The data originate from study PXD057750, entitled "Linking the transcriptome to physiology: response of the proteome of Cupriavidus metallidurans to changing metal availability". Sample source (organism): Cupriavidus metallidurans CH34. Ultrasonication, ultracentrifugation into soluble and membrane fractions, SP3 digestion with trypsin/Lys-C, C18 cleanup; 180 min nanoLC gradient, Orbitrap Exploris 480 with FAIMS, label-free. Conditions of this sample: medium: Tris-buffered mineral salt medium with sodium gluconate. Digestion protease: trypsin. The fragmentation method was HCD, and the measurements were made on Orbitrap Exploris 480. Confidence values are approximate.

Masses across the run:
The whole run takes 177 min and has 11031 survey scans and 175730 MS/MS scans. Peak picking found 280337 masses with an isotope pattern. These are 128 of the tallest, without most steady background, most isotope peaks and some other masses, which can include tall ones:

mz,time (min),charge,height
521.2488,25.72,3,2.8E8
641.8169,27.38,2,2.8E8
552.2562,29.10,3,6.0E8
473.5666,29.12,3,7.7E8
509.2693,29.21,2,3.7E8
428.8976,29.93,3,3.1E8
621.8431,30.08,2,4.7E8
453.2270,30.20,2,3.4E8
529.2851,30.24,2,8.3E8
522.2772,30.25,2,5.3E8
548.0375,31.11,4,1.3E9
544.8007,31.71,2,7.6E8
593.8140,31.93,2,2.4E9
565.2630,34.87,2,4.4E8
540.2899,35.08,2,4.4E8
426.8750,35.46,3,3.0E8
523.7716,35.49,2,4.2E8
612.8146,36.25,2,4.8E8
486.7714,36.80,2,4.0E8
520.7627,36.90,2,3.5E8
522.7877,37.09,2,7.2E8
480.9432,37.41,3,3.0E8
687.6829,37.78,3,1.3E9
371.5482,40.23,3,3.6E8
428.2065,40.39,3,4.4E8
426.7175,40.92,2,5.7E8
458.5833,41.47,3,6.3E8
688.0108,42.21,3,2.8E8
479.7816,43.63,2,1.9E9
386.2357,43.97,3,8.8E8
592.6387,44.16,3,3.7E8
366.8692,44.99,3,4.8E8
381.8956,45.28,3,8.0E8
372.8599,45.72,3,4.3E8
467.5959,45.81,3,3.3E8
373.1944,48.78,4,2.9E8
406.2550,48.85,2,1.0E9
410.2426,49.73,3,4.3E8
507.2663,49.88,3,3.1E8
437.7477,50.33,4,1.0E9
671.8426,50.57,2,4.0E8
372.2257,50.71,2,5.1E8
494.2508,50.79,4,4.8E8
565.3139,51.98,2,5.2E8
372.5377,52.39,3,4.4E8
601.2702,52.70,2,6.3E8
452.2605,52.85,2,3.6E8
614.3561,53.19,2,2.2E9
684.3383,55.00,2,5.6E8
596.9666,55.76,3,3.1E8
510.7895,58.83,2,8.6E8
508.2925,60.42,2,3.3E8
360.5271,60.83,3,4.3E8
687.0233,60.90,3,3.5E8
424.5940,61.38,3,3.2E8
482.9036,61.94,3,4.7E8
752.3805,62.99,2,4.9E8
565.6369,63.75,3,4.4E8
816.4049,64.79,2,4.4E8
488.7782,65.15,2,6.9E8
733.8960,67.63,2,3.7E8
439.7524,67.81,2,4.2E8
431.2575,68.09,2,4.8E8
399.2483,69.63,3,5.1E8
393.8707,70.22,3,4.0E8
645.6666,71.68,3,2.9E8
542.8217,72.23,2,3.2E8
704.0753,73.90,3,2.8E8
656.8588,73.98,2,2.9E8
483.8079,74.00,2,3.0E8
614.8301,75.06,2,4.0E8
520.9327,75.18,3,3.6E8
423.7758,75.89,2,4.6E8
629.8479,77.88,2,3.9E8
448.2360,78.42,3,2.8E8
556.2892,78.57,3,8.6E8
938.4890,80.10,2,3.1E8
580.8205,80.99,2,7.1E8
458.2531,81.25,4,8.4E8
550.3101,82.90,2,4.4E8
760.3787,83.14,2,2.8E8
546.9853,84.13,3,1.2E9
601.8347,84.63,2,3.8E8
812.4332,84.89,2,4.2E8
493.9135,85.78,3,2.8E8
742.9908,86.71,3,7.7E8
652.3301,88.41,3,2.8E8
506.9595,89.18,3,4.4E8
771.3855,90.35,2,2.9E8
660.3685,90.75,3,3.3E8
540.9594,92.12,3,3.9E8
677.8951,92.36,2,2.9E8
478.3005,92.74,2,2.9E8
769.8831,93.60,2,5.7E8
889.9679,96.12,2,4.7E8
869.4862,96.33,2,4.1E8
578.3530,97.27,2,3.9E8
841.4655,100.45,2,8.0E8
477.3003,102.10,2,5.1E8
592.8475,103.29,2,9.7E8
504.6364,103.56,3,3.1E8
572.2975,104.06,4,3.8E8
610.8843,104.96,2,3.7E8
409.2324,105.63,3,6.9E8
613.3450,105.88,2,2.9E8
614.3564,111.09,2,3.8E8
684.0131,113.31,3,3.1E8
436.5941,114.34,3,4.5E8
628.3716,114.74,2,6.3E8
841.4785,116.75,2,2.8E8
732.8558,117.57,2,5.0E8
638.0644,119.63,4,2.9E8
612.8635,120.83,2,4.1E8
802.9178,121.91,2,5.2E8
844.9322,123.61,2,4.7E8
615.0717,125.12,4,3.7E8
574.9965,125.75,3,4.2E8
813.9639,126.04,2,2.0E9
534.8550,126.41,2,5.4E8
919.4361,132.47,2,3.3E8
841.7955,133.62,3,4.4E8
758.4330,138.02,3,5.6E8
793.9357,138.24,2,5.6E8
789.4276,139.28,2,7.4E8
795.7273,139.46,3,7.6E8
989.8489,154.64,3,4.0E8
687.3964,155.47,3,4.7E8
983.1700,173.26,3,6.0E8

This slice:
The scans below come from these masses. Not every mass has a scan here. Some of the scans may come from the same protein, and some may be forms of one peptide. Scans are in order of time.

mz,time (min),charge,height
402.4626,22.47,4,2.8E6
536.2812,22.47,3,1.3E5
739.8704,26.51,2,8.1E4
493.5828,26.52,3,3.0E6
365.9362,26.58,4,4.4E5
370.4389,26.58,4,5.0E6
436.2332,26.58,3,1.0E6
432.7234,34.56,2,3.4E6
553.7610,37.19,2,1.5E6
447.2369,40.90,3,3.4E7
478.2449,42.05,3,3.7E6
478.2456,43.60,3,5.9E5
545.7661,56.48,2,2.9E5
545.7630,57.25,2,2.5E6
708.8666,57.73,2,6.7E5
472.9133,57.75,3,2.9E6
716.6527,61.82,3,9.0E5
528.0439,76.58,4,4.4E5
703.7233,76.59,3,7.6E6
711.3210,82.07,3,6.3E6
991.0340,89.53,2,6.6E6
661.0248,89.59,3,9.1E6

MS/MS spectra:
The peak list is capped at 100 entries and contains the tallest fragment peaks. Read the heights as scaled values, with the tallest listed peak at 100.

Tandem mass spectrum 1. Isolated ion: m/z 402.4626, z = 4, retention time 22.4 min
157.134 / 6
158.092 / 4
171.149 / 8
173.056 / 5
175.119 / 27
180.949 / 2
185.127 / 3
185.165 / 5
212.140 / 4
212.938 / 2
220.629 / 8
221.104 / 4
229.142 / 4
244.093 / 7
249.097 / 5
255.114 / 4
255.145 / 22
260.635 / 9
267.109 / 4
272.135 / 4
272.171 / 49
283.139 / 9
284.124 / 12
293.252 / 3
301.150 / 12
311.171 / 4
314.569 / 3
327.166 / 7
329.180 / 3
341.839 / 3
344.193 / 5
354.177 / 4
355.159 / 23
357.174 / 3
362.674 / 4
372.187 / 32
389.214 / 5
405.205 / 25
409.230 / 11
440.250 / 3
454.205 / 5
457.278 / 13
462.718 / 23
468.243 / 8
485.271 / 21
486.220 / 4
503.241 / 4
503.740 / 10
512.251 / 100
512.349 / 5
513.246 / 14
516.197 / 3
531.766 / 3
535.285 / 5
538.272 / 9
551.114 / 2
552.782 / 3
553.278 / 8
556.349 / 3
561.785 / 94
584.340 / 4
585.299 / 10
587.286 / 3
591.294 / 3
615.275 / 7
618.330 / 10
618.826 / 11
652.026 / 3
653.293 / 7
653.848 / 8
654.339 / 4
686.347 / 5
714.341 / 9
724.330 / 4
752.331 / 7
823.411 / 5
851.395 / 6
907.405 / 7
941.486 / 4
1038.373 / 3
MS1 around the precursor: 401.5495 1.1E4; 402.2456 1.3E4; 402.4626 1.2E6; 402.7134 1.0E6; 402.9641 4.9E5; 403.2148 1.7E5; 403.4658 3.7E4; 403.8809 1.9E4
Candidate: KGDAIVVDRDEHPR
Confidence in the match: confident
Could also be: -
Source protein: Beta-ketoadipyl-CoA thiolase (Rmet_3669, Q1LH35)
Assigned peaks: 175.12 (y1), 272.17 (y2), 409.23 (y3), 538.27 (y4), 653.29 (y5), 405.21 (y6^2+), 462.72 (y7^2+), 512.25 (y8^2+), 341.84 (y8^3+), 561.79 (y9^2+), 618.33 (y10^2+), 653.85 (y11^2+), 301.15 (b3), 372.19 (b4), 485.27 (b5), 584.34 (b6), 535.29 (b10^2+), 158.09 (y1-NH3), 255.15 (y2-NH3), 260.64 (y4-H2O^2+), 907.41 (y7-NH3), 454.21 (y7-NH3^2+), 503.74 (y8-NH3^2+), 552.78 (y9-H2O^2+), 553.28 (y9-NH3^2+), 283.14 (b3-H2O), 284.12 (b3-NH3), 354.18 (b4-H2O), 355.16 (b4-NH3), 468.24 (b5-NH3), 591.29 (b11-NH3^2+), 344.19 (a4), 457.28 (a5), 556.35 (a6), 157.13 (int. AI-CO), 173.06 (int. GD), 185.13 (int. AI), 244.09 (int. GDA), 249.10 (int. EH-H2O), 267.11 (int. EH), 272.14 (int. DR), 357.17 (int. GDAI), 618.83 (y10^2+ isotope)

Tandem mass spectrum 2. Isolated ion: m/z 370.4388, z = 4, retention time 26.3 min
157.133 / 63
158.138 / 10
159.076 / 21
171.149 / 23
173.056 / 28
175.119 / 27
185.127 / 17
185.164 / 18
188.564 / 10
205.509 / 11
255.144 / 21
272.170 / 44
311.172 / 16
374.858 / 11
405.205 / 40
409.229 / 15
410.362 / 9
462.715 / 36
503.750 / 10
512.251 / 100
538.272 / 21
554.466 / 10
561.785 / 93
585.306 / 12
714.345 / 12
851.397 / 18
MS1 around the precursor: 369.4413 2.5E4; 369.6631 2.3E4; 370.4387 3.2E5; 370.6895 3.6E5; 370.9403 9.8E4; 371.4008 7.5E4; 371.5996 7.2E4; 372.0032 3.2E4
Against scan 1, the neutral mass is about 128.10 Da lighter. Recurring here: scan 1's y1, y2, y3, y4, y6^2+, y7^2+, y8^2+ and y9^2+. Moved by the same mass: scan 1's b3 to 173.06 (b2 here).
Candidate: GDAIVVDRDEHPR
Confidence in the match: confident
Could also be: -
Source protein: Beta-ketoadipyl-CoA thiolase (Rmet_3669, Q1LH35)
Assigned peaks: 175.12 (y1), 272.17 (y2), 409.23 (y3), 538.27 (y4), 405.21 (y6^2+), 462.72 (y7^2+), 512.25 (y8^2+), 561.79 (y9^2+), 374.86 (y9^3+), 173.06 (b2), 255.14 (y2-NH3), 157.13 (int. AI-CO), 185.13 (int. AI), 158.14 (int. AI-CO isotope)

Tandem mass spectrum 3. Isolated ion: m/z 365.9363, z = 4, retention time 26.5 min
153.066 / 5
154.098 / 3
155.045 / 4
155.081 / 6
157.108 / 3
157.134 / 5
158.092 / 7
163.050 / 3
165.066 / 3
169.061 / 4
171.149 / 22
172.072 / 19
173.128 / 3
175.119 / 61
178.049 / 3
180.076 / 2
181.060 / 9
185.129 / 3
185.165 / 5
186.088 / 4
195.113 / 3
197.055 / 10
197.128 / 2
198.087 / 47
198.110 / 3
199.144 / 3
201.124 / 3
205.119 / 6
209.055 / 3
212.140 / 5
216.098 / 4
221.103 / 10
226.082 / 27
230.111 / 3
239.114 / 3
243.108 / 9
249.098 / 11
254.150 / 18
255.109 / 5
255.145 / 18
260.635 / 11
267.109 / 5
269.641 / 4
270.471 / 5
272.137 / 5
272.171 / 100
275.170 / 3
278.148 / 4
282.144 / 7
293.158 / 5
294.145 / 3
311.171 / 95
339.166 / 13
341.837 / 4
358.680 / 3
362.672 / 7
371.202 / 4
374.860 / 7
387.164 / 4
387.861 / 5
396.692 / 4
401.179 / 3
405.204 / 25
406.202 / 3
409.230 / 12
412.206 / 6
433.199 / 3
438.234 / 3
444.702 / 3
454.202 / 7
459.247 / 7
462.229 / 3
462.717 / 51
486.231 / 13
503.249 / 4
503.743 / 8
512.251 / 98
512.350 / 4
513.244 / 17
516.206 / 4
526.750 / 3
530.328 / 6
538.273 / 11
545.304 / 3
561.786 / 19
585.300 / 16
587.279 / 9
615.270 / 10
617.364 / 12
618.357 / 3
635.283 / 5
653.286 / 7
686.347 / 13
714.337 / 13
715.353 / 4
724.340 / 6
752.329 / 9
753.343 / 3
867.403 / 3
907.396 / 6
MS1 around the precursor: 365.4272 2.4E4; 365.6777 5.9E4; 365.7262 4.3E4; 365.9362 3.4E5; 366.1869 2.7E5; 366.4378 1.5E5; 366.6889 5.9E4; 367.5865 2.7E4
Against scan 2, this peptide measures about 18.01 Da lighter. Shared peaks include that scan's y2, y3, y4, y6^2+, y7^2+, y8^2+, y9^2+ and y9^3+. Shifted by that mass: that scan's b2 to 155.05.
Candidate: GD[Dehydrated]AIVVDRDEHPR
Confidence in the match: probable
Could also be: -
Source protein: Beta-ketoadipyl-CoA thiolase (Rmet_3669, Q1LH35)
Assigned peaks: 175.12 (y1), 272.17 (y2), 409.23 (y3), 205.12 (y3^2+), 538.27 (y4), 269.64 (y4^2+), 405.20 (y6^2+), 270.47 (y6^3+), 462.72 (y7^2+), 512.25 (y8^2+), 341.84 (y8^3+), 561.79 (y9^2+), 374.86 (y9^3+), 155.05 (b2), 226.08 (b3), 339.17 (b4), 438.23 (b5), 462.23 (b9^2+), 526.75 (b10^2+), 157.11 (y1-H2O), 158.09 (y1-NH3), 255.15 (y2-NH3), 260.64 (y4-H2O^2+), 635.28 (y5-H2O), 396.69 (y6-NH3^2+), 907.40 (y7-NH3), 454.20 (y7-NH3^2+), 503.25 (y8-H2O^2+), 503.74 (y8-NH3^2+), 198.09 (a3), 311.17 (a4), 157.13 (int. AI-CO), 169.06 (int. D[Dehydrated]A), 171.15 (int. VV-CO), 185.13 (int. AI), 199.14 (int. VV), 239.11 (int. EH-CO), 249.10 (int. EH-H2O), 267.11 (int. EH), 272.14 (int. DR), 282.14 (int. D[Dehydrated]AI), 371.20 (int. VDR), 387.16 (int. DRD), 401.18 (int. RDE), 486.23 (int. VDRD), 516.21 (int. DRDE)

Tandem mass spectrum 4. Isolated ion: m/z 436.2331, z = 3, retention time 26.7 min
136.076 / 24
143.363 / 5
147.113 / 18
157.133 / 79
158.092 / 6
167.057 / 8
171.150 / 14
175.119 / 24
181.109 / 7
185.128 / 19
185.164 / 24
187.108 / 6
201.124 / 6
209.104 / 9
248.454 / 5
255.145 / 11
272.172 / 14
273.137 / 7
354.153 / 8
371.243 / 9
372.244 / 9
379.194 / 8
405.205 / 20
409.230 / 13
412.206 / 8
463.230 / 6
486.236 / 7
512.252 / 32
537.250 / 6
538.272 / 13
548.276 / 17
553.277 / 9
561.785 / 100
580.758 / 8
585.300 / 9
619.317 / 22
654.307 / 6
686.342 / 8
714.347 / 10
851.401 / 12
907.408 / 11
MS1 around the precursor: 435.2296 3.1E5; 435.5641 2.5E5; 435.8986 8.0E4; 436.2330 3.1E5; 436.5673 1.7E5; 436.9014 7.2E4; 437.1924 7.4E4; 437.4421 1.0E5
Relative to scan 2, the neutral mass is about 172.05 Da lighter. The two peak together, so the shorter may have broken off the longer in the ion source. Shared peaks include scan 2's y1, y2, y3, y4, y6^2+, y8^2+ and y9^2+.
Candidate: AIVVDRDEHPR
Confidence in the match: confident
Could also be: -
Source protein: Beta-ketoadipyl-CoA thiolase (Rmet_3669, Q1LH35)
Assigned peaks: 175.12 (y1), 272.17 (y2), 409.23 (y3), 538.27 (y4), 405.21 (y6^2+), 512.25 (y8^2+), 561.79 (y9^2+), 185.13 (b2), 158.09 (y1-NH3), 255.15 (y2-NH3), 907.41 (y7-NH3), 553.28 (y9-NH3^2+), 157.13 (a2)

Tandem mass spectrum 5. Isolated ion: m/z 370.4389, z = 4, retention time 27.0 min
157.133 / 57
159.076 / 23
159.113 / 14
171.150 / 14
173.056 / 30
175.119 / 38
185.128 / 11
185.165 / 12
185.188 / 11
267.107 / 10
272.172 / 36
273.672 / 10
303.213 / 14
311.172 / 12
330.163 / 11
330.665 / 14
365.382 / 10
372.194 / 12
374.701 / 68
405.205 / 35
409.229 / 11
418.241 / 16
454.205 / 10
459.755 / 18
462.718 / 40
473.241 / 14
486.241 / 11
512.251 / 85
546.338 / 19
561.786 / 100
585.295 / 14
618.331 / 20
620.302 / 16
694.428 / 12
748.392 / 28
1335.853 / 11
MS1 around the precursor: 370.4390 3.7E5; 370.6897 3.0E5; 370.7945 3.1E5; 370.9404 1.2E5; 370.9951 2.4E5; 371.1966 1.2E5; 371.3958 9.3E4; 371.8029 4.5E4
The same precursor as scan 2. Recurring here: that scan's b2, y1, y2, y3, y6^2+, y7^2+, y8^2+ and y9^2+.
Candidate: GDAIVVDRDEHPR
Confidence in the match: confident
Could also be: -
Source protein: Beta-ketoadipyl-CoA thiolase (Rmet_3669, Q1LH35)
Assigned peaks: 175.12 (y1), 272.17 (y2), 409.23 (y3), 405.21 (y6^2+), 462.72 (y7^2+), 512.25 (y8^2+), 561.79 (y9^2+), 618.33 (y10^2+), 173.06 (b2), 454.21 (y7-NH3^2+), 157.13 (int. AI-CO), 185.13 (int. AI), 267.11 (int. EH)

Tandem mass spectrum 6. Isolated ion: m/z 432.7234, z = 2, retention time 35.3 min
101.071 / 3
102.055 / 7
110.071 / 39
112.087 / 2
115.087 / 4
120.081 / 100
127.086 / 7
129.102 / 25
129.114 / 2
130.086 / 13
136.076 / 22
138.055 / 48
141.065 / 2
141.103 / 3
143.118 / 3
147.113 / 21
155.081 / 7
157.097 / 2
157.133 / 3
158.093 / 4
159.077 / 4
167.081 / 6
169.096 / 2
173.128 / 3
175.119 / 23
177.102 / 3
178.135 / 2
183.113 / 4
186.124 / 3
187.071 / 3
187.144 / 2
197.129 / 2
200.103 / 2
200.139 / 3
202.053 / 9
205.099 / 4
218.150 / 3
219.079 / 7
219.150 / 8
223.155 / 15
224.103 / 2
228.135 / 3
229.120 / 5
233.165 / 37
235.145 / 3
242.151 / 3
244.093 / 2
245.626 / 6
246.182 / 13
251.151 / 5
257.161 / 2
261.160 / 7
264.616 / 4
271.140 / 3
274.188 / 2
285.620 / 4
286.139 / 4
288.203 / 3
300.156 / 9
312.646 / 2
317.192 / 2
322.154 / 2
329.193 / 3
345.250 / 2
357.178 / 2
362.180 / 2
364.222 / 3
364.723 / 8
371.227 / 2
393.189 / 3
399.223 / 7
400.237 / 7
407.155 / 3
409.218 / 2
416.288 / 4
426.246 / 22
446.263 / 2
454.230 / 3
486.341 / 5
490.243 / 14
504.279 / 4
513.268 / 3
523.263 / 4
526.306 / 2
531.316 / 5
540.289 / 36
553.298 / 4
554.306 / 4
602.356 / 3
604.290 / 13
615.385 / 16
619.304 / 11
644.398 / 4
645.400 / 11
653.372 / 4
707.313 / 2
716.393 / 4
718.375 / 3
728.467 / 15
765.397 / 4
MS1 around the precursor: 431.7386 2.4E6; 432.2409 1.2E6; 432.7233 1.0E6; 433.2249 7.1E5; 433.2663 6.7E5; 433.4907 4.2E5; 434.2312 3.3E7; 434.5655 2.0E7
Candidate: FINPAM[Oxidation]R
Confidence in the match: probable
Could also be: -
Source protein: Beta-ketoadipyl-CoA thiolase (Rmet_3669, Q1LH35)
Assigned peaks: 175.12 (y1), 322.15 (y2), 393.19 (y3), 490.24 (y4), 245.63 (y4^2+), 604.29 (y5), 261.16 (b2), 158.09 (y1-NH3), 329.19 (y3-CH4SO), 426.25 (y4-CH4SO), 540.29 (y5-CH4SO), 653.37 (y6-CH4SO), 233.17 (a2), 112.09 (imm(R-NH3)), 120.08 (imm(F)), 129.11 (imm(R))

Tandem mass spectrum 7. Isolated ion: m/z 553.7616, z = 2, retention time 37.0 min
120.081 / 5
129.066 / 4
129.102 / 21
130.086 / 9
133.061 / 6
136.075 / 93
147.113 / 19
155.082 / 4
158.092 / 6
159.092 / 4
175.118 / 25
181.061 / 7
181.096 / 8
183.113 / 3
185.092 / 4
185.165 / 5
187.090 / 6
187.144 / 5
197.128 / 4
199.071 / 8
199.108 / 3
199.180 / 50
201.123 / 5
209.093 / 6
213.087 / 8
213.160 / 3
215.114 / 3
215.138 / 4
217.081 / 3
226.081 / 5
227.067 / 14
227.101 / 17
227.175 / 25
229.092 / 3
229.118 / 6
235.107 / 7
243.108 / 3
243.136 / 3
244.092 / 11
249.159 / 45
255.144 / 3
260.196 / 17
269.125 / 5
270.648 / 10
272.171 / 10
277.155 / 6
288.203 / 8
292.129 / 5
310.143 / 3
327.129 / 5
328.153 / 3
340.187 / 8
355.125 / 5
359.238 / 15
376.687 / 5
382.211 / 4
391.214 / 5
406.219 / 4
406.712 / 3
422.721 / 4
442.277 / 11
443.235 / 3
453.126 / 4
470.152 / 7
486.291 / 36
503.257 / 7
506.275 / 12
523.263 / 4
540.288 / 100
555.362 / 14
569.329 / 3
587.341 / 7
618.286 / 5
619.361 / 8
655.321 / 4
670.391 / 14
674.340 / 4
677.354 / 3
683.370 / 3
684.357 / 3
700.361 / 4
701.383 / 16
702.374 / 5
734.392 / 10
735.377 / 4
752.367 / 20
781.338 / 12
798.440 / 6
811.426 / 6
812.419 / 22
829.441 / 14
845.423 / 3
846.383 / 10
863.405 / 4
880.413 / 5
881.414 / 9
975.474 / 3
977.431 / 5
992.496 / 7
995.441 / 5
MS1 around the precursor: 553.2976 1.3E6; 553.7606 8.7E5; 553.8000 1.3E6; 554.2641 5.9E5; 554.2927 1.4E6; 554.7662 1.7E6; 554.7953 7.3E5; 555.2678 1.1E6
Candidate: EDQDLM[Oxidation]ALR
Confidence in the match: probable
Could also be: -
Source protein: Beta-ketoadipyl-CoA thiolase (Rmet_3669, Q1LH35)
Assigned peaks: 175.12 (y1), 288.20 (y2), 359.24 (y3), 506.28 (y4), 619.36 (y5), 734.39 (y6), 158.09 (y1-NH3), 442.28 (y4-CH4SO), 555.36 (y5-CH4SO), 670.39 (y6-CH4SO), 845.42 (y7-NH3), 422.72 (y7-H2O^2+), 227.07 (b2-H2O), 355.13 (b3-H2O), 470.15 (b4-H2O), 217.08 (a2)
Probable co-eluting peptide: LYQNTPEIK/2 at m/z 553.30, with 147.11 (y1), 260.20 (y2), 277.16 (b2), 486.29 (y4), 587.34 (y5), 701.38 (y6), 829.44 (y7)

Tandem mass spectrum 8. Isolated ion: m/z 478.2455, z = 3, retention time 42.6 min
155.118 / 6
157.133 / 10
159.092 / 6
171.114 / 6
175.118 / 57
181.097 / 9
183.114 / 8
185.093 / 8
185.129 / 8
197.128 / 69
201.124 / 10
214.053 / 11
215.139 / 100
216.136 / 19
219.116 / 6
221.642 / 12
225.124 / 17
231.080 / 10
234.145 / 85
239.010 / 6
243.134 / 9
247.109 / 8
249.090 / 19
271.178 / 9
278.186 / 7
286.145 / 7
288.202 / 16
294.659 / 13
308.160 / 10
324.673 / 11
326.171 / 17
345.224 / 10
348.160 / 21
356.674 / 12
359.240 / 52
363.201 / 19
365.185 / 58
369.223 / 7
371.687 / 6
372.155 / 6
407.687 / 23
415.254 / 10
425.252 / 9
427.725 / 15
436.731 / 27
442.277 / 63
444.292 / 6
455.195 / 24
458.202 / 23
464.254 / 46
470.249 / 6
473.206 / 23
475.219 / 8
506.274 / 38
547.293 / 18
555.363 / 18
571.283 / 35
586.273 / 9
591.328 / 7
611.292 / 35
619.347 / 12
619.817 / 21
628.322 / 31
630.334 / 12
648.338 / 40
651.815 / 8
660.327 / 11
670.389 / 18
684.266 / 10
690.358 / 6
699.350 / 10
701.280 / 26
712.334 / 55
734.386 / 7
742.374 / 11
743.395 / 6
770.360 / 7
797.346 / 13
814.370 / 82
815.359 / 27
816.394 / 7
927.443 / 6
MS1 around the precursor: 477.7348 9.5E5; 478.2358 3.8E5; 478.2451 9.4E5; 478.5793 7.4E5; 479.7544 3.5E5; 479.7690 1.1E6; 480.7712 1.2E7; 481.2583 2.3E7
Against scan 7, the neutral mass is about 326.21 Da heavier. Shared peaks include that scan's y1, y2, y3, y4 and y6.
Candidate: IGREDQDLM[Oxidation]ALR
Confidence in the match: confident
Could also be: -
Source protein: Beta-ketoadipyl-CoA thiolase (Rmet_3669, Q1LH35)
Assigned peaks: 175.12 (y1), 288.20 (y2), 359.24 (y3), 506.27 (y4), 734.39 (y6), 660.33 (y11^2+), 171.11 (b2), 571.28 (b5), 286.15 (b5^2+), 814.37 (b7), 407.69 (b7^2+), 927.44 (b8), 271.18 (y2-NH3), 442.28 (y4-CH4SO), 555.36 (y5-CH4SO), 670.39 (y6-CH4SO), 628.32 (y11-CH4SO^2+), 797.35 (b7-NH3), 458.20 (int. GRED)

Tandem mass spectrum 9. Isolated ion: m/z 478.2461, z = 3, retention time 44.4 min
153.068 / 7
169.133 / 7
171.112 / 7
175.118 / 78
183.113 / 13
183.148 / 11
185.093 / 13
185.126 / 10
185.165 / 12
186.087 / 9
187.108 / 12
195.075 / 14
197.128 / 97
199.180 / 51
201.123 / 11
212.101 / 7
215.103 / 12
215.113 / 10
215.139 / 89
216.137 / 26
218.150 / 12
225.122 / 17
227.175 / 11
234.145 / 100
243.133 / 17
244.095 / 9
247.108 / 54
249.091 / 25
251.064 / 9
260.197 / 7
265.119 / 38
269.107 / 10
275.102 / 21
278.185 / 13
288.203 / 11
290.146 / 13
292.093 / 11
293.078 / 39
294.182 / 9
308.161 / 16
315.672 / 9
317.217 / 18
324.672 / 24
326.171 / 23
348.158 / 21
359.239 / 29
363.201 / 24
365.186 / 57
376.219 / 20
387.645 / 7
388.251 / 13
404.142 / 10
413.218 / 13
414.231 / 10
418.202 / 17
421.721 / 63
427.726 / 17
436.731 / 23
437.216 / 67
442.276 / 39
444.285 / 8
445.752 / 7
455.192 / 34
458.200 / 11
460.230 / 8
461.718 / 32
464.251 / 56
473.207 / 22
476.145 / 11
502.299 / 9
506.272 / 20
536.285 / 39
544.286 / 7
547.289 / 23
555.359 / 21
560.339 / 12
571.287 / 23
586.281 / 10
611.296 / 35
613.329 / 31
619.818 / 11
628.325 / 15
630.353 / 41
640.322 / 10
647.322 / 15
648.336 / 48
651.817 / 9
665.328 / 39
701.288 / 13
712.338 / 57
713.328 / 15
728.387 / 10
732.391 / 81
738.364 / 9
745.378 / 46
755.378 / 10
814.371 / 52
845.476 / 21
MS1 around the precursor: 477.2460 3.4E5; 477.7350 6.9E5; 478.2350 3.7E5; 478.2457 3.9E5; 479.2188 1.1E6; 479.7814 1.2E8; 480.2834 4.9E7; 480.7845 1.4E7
The same precursor as scan 8, but 2 min later. Shared peaks include that scan's b2, b5, b7, y1, y2, y3 and y4.
Candidate: IGREDQDLM[Oxidation]ALR
Confidence in the match: probable
Could also be: -
Source protein: Beta-ketoadipyl-CoA thiolase (Rmet_3669, Q1LH35)
Assigned peaks: 175.12 (y1), 288.20 (y2), 359.24 (y3), 506.27 (y4), 171.11 (b2), 571.29 (b5), 814.37 (b7), 442.28 (y4-CH4SO), 555.36 (y5-CH4SO), 651.82 (y11-NH3^2+)

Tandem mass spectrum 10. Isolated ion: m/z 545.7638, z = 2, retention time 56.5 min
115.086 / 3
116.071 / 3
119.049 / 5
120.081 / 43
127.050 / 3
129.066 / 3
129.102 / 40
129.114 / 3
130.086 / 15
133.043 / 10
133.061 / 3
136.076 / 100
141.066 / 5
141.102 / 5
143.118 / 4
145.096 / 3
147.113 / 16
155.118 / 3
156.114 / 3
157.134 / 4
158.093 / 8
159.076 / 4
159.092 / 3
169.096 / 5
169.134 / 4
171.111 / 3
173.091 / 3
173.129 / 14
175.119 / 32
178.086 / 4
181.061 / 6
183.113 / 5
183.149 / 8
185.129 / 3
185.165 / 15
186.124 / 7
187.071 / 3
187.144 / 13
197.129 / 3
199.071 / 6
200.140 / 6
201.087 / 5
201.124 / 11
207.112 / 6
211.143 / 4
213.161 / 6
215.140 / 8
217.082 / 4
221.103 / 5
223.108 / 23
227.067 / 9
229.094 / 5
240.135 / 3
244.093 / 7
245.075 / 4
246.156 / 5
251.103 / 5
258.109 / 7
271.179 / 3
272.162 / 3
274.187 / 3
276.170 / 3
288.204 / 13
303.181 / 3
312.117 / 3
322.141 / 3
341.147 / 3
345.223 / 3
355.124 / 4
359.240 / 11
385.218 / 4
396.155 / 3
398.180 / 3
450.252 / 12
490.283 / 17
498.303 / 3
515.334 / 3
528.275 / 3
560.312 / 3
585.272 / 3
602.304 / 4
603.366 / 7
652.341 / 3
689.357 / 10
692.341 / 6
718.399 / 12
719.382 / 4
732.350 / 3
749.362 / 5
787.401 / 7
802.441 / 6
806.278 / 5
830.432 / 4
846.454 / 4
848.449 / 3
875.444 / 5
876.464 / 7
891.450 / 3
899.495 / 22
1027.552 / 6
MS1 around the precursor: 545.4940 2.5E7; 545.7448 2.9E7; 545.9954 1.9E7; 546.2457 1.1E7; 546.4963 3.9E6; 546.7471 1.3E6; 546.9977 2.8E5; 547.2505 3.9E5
Compared with scan 7, this peptide measures about 16.00 Da lighter. Recurring here: scan 7's y1, y2 and y3. Moved by the same mass: scan 7's y4 to 490.28, y5 to 603.37, y6 to 718.40.
Candidate: EDQDLMALR
Confidence in the match: confident
Could also be: -
Source protein: Beta-ketoadipyl-CoA thiolase (Rmet_3669, Q1LH35)
Assigned peaks: 175.12 (y1), 288.20 (y2), 359.24 (y3), 490.28 (y4), 603.37 (y5), 718.40 (y6), 846.45 (y7), 245.08 (b2), 158.09 (y1-NH3), 271.18 (y2-NH3), 227.07 (b2-H2O), 355.12 (b3-H2O), 217.08 (a2), 129.11 (imm(R))

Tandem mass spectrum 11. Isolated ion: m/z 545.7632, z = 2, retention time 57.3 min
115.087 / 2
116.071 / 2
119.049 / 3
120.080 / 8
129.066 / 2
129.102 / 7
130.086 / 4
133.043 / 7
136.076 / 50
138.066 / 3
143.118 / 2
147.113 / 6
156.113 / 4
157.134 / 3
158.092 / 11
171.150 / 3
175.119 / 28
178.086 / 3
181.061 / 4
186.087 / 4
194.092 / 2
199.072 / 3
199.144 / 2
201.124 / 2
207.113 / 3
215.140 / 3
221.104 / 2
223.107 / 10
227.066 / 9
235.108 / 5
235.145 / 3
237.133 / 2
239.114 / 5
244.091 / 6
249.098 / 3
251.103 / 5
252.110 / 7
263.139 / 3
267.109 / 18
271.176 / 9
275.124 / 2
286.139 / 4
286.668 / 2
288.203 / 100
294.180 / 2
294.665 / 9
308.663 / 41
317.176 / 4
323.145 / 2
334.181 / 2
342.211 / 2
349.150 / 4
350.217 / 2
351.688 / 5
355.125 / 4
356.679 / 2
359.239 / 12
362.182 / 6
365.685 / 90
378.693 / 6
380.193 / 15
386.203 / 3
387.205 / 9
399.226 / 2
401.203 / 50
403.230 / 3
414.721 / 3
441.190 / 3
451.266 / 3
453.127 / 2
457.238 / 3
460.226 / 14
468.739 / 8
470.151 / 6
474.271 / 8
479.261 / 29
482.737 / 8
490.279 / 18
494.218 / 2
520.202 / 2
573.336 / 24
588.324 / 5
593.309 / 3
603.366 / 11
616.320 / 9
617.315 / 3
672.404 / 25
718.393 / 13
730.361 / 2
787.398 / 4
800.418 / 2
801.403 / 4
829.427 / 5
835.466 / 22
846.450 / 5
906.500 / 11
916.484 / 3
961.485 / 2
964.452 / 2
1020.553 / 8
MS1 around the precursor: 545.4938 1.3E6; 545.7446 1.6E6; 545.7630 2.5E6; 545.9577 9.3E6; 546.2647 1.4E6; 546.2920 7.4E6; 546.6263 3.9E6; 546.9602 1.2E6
Same precursor as scan 10. Recurring here: that scan's y1, y2, y3, y4, y5, y6 and y7.
Candidate: EDQDLMALR
Confidence in the match: confident
Could also be: -
Source protein: Beta-ketoadipyl-CoA thiolase (Rmet_3669, Q1LH35)
Assigned peaks: 175.12 (y1), 288.20 (y2), 359.24 (y3), 490.28 (y4), 603.37 (y5), 718.39 (y6), 846.45 (y7), 961.49 (y8), 158.09 (y1-NH3), 271.18 (y2-NH3), 342.21 (y3-NH3), 237.13 (y4-NH3^2+), 829.43 (y7-NH3), 414.72 (y7-H2O^2+), 227.07 (b2-H2O), 355.13 (b3-H2O), 470.15 (b4-H2O)
Probable co-eluting peptide: HEIVHNAYVVADLR/3 at m/z 545.96, with 267.11 (b2), 380.19 (b3), 403.23 (y3), 479.26 (b4), 573.34 (y5), 616.32 (b5), 672.40 (y6), 730.36 (b6), 801.40 (b7), 835.47 (y7), 906.50 (y8), 1020.55 (y9)

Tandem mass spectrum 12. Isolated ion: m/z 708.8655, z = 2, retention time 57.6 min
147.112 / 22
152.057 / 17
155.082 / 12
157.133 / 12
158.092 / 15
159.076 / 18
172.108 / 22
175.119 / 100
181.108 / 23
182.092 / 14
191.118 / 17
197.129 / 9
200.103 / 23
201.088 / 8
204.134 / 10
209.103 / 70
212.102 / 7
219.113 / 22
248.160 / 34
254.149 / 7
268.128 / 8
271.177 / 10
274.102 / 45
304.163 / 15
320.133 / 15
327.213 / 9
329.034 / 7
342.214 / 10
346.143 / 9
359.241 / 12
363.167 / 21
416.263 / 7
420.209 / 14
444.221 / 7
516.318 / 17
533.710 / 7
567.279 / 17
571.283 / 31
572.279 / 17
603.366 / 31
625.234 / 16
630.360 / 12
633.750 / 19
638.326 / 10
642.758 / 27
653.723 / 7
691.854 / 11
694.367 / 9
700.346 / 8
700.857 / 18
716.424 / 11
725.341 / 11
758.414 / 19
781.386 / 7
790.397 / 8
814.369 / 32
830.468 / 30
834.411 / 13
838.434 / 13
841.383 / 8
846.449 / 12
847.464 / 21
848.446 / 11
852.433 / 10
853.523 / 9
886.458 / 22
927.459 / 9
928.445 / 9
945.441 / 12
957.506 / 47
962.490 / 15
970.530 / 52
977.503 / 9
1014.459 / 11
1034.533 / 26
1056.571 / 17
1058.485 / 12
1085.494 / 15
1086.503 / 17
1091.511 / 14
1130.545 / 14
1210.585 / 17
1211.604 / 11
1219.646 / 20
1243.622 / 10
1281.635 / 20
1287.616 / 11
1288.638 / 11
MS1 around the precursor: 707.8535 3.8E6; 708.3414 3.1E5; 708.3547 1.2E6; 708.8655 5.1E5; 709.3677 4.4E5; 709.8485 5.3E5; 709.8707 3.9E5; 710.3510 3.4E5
Against scan 8, this peptide measures about 16.00 Da lighter. Recurring here: scan 8's b5, b7, b8, y1 and y3.
Candidate: IGREDQDLMALR
Confidence in the match: confident
Could also be: -
Source protein: Beta-ketoadipyl-CoA thiolase (Rmet_3669, Q1LH35)
Assigned peaks: 175.12 (y1), 359.24 (y3), 603.37 (y5), 846.45 (y7), 327.21 (b3), 571.28 (b5), 814.37 (b7), 927.46 (b8), 1058.49 (b9), 158.09 (y1-NH3), 271.18 (y2-NH3), 342.21 (y3-NH3), 700.35 (p-NH3^2+)

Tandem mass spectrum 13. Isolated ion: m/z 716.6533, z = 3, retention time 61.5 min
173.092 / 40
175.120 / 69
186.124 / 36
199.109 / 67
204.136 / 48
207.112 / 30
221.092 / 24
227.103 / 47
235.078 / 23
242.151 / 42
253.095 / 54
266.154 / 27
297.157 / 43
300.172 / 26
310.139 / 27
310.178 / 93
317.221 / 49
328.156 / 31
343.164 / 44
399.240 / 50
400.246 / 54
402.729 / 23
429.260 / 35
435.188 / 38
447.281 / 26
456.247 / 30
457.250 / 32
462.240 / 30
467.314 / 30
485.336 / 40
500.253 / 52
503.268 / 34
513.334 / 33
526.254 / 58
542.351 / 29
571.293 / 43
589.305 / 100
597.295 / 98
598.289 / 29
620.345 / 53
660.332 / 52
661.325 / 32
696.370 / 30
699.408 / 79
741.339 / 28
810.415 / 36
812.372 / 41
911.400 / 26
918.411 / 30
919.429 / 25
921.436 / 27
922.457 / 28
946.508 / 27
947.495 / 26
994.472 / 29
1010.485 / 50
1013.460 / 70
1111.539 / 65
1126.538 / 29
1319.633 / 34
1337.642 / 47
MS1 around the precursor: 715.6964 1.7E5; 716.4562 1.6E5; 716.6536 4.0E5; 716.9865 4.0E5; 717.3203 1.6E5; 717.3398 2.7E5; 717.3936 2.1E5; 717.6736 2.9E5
Candidate: AAYGVDSM[Oxidation]PETAENVATDYK
Confidence in the match: probable
Could also be: -
Source protein: Beta-ketoadipyl-CoA thiolase (Rmet_3669, Q1LH35)
Assigned peaks: 310.18 (y2), 526.25 (y4), 597.30 (y5), 696.37 (y6), 810.42 (y7), 1010.49 (y9), 1111.54 (y10), 1337.64 (y12), 462.24 (b5), 921.44 (y8-H2O), 1319.63 (y12-H2O), 328.16 (int. PET), 343.16 (int. ENV)

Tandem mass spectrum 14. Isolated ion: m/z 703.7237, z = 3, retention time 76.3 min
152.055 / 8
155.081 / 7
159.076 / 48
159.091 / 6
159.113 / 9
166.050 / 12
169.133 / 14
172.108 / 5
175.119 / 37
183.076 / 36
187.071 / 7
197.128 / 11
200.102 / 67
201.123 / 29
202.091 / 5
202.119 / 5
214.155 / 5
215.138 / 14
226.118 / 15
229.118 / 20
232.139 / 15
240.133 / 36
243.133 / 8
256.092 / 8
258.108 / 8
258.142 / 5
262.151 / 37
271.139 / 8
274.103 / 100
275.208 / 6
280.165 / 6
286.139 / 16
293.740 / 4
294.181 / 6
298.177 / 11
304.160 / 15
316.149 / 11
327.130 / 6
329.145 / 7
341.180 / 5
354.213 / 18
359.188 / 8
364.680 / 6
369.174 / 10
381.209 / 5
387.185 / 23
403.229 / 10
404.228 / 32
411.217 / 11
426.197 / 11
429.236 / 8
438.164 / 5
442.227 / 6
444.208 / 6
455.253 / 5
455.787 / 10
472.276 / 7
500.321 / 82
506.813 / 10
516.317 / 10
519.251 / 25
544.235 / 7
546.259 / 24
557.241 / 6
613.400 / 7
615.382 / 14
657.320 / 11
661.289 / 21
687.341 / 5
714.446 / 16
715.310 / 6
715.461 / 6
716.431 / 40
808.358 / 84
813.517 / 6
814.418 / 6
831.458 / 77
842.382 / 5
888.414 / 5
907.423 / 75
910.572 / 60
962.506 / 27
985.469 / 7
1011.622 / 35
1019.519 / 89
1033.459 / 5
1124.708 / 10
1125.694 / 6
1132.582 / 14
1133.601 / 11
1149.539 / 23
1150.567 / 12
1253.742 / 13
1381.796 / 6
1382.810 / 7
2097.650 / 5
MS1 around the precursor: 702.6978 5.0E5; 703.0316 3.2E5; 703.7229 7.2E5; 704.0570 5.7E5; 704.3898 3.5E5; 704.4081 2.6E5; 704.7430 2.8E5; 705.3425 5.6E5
Candidate: AQADGTLAQEITPVTIPQKK
Confidence in the match: confident
Could also be: -
Source protein: Beta-ketoadipyl-CoA thiolase (Rmet_3669, Q1LH35)
Assigned peaks: 275.21 (y2), 500.32 (y4), 613.40 (y5), 714.45 (y6), 813.52 (y7), 910.57 (y8), 455.79 (y8^2+), 1011.62 (y9), 1124.71 (y10), 1253.74 (y11), 1381.80 (y12), 200.10 (b2), 271.14 (b3), 544.24 (b6), 657.32 (b7), 985.47 (b10), 183.08 (b2-NH3), 172.11 (a2), 256.09 (int. DGT-H2O), 274.10 (int. DGT), 280.17 (int. TPV-H2O), 298.18 (int. TPV), 329.15 (int. AQE), 354.21 (int. PQK), 442.23 (int. LAQE), 1382.81 (y12 isotope)
Probable co-eluting peptide: ASVELVFDNAEGR/2 at m/z 703.85, with 159.08 (b2), 175.12 (y1), 232.14 (y2), 258.14 (b3), 387.19 (b4), 546.26 (y5), 661.29 (y6), 808.36 (y7), 907.42 (y8)

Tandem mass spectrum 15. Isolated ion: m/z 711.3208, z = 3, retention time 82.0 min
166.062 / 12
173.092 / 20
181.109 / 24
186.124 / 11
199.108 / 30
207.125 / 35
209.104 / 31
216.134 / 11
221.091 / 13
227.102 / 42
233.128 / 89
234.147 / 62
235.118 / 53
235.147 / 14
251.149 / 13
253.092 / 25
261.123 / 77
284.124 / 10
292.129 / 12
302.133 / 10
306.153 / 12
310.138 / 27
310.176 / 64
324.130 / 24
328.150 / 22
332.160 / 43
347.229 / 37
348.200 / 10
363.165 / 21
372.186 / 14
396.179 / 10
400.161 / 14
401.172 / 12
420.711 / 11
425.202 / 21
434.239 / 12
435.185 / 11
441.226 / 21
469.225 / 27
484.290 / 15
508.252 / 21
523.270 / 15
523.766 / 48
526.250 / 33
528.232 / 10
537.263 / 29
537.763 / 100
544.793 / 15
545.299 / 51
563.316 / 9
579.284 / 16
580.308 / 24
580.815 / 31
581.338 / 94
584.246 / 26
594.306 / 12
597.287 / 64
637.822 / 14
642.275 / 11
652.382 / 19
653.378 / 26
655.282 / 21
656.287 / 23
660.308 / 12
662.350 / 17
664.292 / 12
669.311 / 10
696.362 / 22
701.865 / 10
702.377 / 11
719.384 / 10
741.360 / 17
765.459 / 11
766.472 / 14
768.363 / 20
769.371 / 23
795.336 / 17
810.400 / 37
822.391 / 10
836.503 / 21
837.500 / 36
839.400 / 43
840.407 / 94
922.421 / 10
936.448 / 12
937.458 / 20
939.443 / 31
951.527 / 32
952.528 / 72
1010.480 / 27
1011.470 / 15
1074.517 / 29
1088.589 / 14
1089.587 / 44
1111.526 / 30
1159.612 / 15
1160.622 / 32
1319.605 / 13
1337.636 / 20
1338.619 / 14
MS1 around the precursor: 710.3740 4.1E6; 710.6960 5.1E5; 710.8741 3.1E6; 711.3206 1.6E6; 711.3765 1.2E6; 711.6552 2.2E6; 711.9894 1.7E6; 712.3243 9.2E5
Relative to scan 13, the neutral mass is about 16.00 Da lighter. The peaks in common include scan 13's y2, y4, y5, y6, y7, y9, y10 and y12.
Candidate: AAYGVDSMPETAENVATDYK
Confidence in the match: confident
Could also be: -
Source protein: Beta-ketoadipyl-CoA thiolase (Rmet_3669, Q1LH35)
Assigned peaks: 310.18 (y2), 425.20 (y3), 526.25 (y4), 597.29 (y5), 696.36 (y6), 810.40 (y7), 939.44 (y8), 1010.48 (y9), 1111.53 (y10), 1337.64 (y12), 669.31 (y12^2+), 363.17 (b4), 664.29 (b7), 795.34 (b8), 579.28 (y5-H2O), 922.42 (y8-NH3), 1319.61 (y12-H2O), 660.31 (y12-H2O^2+)

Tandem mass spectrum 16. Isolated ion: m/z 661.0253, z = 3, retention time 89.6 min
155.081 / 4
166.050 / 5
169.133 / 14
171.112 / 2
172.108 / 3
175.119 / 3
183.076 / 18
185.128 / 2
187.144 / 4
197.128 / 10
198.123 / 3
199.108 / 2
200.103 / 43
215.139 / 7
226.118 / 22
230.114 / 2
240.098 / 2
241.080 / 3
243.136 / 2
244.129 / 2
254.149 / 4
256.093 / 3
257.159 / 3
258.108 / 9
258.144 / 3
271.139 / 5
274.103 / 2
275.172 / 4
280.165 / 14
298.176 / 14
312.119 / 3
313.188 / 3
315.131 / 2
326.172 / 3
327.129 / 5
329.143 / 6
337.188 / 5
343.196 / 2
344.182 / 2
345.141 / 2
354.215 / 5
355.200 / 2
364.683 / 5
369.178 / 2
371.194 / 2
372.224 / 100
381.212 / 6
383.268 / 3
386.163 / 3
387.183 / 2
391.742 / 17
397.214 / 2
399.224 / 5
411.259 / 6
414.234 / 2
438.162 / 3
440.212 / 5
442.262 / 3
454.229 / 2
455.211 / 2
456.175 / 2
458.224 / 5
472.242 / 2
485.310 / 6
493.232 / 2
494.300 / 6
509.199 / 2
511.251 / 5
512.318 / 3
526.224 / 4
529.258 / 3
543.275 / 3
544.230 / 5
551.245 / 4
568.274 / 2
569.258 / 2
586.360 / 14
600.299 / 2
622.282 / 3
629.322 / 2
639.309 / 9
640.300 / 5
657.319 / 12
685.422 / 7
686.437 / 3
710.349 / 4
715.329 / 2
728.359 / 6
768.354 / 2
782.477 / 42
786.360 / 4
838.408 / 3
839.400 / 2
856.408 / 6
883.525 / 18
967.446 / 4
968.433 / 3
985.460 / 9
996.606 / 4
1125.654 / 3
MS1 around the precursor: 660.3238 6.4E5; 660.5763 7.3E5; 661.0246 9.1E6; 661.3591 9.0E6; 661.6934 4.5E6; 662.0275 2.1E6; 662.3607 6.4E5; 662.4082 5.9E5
Compared with scan 14, this peptide measures about 128.10 Da lighter. Shared peaks include scan 14's b2, b3, b6, b7 and b10. Shifted by that mass: scan 14's y4 to 372.22 (y3 here), y5 to 485.31 (y4 here), y6 to 586.36 (y5 here), y7 to 685.42 (y6 here), y8 to 782.48 (y7 here).
Candidate: AQADGTLAQEITPVTIPQK
Confidence in the match: confident
Could also be: -
Source protein: Beta-ketoadipyl-CoA thiolase (Rmet_3669, Q1LH35)
Assigned peaks: 275.17 (y2), 372.22 (y3), 485.31 (y4), 586.36 (y5), 685.42 (y6), 782.48 (y7), 391.74 (y7^2+), 883.53 (y8), 442.26 (y8^2+), 996.61 (y9), 1125.65 (y10), 200.10 (b2), 271.14 (b3), 386.16 (b4), 544.23 (b6), 657.32 (b7), 728.36 (b8), 856.41 (b9), 985.46 (b10), 257.16 (y2-H2O), 258.14 (y2-NH3), 354.22 (y3-H2O), 355.20 (y3-NH3), 183.08 (b2-NH3), 526.22 (b6-H2O), 639.31 (b7-H2O), 640.30 (b7-NH3), 710.35 (b8-H2O), 838.41 (b9-H2O), 839.40 (b9-NH3), 967.45 (b10-H2O), 968.43 (b10-NH3), 172.11 (a2), 629.32 (a7), 169.13 (int. PV-CO), 171.11 (int. TP-CO), 185.13 (int. LA), 187.14 (int. TL-CO), 197.13 (int. PV), 198.12 (int. PQ-CO), 199.11 (int. TP), 215.14 (int. TL), 226.12 (int. PQ), 230.11 (int. QE-CO), 240.10 (int. QE-H2O), 243.14 (int. EI), 256.09 (int. DGT-H2O), 258.11 (int. QE), 274.10 (int. DGT), 280.17 (int. TPV-H2O), 298.18 (int. TPV), 313.19 (int. LAQ), 315.13 (int. QAD), 326.17 (int. EIT-H2O), 329.14 (int. AQE), 343.20 (int. GTLA), 344.18 (int. EIT), 345.14 (int. ADGT), 371.19 (int. QEI), 399.22 (int. TPVT), 411.26 (int. ITPV), 414.23 (int. TLAQ), 472.24 (int. QEIT)

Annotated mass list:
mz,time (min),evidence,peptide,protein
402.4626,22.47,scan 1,KGDAIVVDRDEHPR,Beta-ketoadipyl-CoA thiolase (Q1LH35)
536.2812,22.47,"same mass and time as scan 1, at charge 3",KGDAIVVDRDEHPR,Beta-ketoadipyl-CoA thiolase (Q1LH35)
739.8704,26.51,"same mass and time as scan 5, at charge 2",GDAIVVDRDEHPR,Beta-ketoadipyl-CoA thiolase (Q1LH35)
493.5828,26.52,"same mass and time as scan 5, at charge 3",GDAIVVDRDEHPR,Beta-ketoadipyl-CoA thiolase (Q1LH35)
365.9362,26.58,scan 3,GD[Dehydrated]AIVVDRDEHPR,Beta-ketoadipyl-CoA thiolase (Q1LH35)
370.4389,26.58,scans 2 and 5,GDAIVVDRDEHPR,Beta-ketoadipyl-CoA thiolase (Q1LH35)
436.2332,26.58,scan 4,AIVVDRDEHPR,Beta-ketoadipyl-CoA thiolase (Q1LH35)
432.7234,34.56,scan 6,FINPAM[Oxidation]R,Beta-ketoadipyl-CoA thiolase (Q1LH35)
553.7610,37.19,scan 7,EDQDLM[Oxidation]ALR,Beta-ketoadipyl-CoA thiolase (Q1LH35)
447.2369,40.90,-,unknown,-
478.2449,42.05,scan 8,IGREDQDLM[Oxidation]ALR,Beta-ketoadipyl-CoA thiolase (Q1LH35)
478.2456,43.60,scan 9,IGREDQDLM[Oxidation]ALR,Beta-ketoadipyl-CoA thiolase (Q1LH35)
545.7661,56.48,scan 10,EDQDLMALR,Beta-ketoadipyl-CoA thiolase (Q1LH35)
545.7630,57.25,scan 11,EDQDLMALR,Beta-ketoadipyl-CoA thiolase (Q1LH35)
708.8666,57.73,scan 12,IGREDQDLMALR,Beta-ketoadipyl-CoA thiolase (Q1LH35)
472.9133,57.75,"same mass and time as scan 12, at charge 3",IGREDQDLMALR,Beta-ketoadipyl-CoA thiolase (Q1LH35)
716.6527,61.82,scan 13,AAYGVDSM[Oxidation]PETAENVATDYK,Beta-ketoadipyl-CoA thiolase (Q1LH35)
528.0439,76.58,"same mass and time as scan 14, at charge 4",AQADGTLAQEITPVTIPQKK,Beta-ketoadipyl-CoA thiolase (Q1LH35)
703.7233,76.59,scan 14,AQADGTLAQEITPVTIPQKK,Beta-ketoadipyl-CoA thiolase (Q1LH35)
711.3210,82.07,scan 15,AAYGVDSMPETAENVATDYK,Beta-ketoadipyl-CoA thiolase (Q1LH35)
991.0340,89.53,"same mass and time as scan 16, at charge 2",AQADGTLAQEITPVTIPQK,Beta-ketoadipyl-CoA thiolase (Q1LH35)
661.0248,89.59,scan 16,AQADGTLAQEITPVTIPQK,Beta-ketoadipyl-CoA thiolase (Q1LH35)

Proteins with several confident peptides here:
- Scans 1, 2, 3, 4, 5, 6, 7, 8, 9, 10, 11, 12, 13, 14, 15 and 16: 9 peptides of Beta-ketoadipyl-CoA thiolase (Rmet_3669, Q1LH35). These scans cover residues 149-187 and 195-227 of its 400 residues.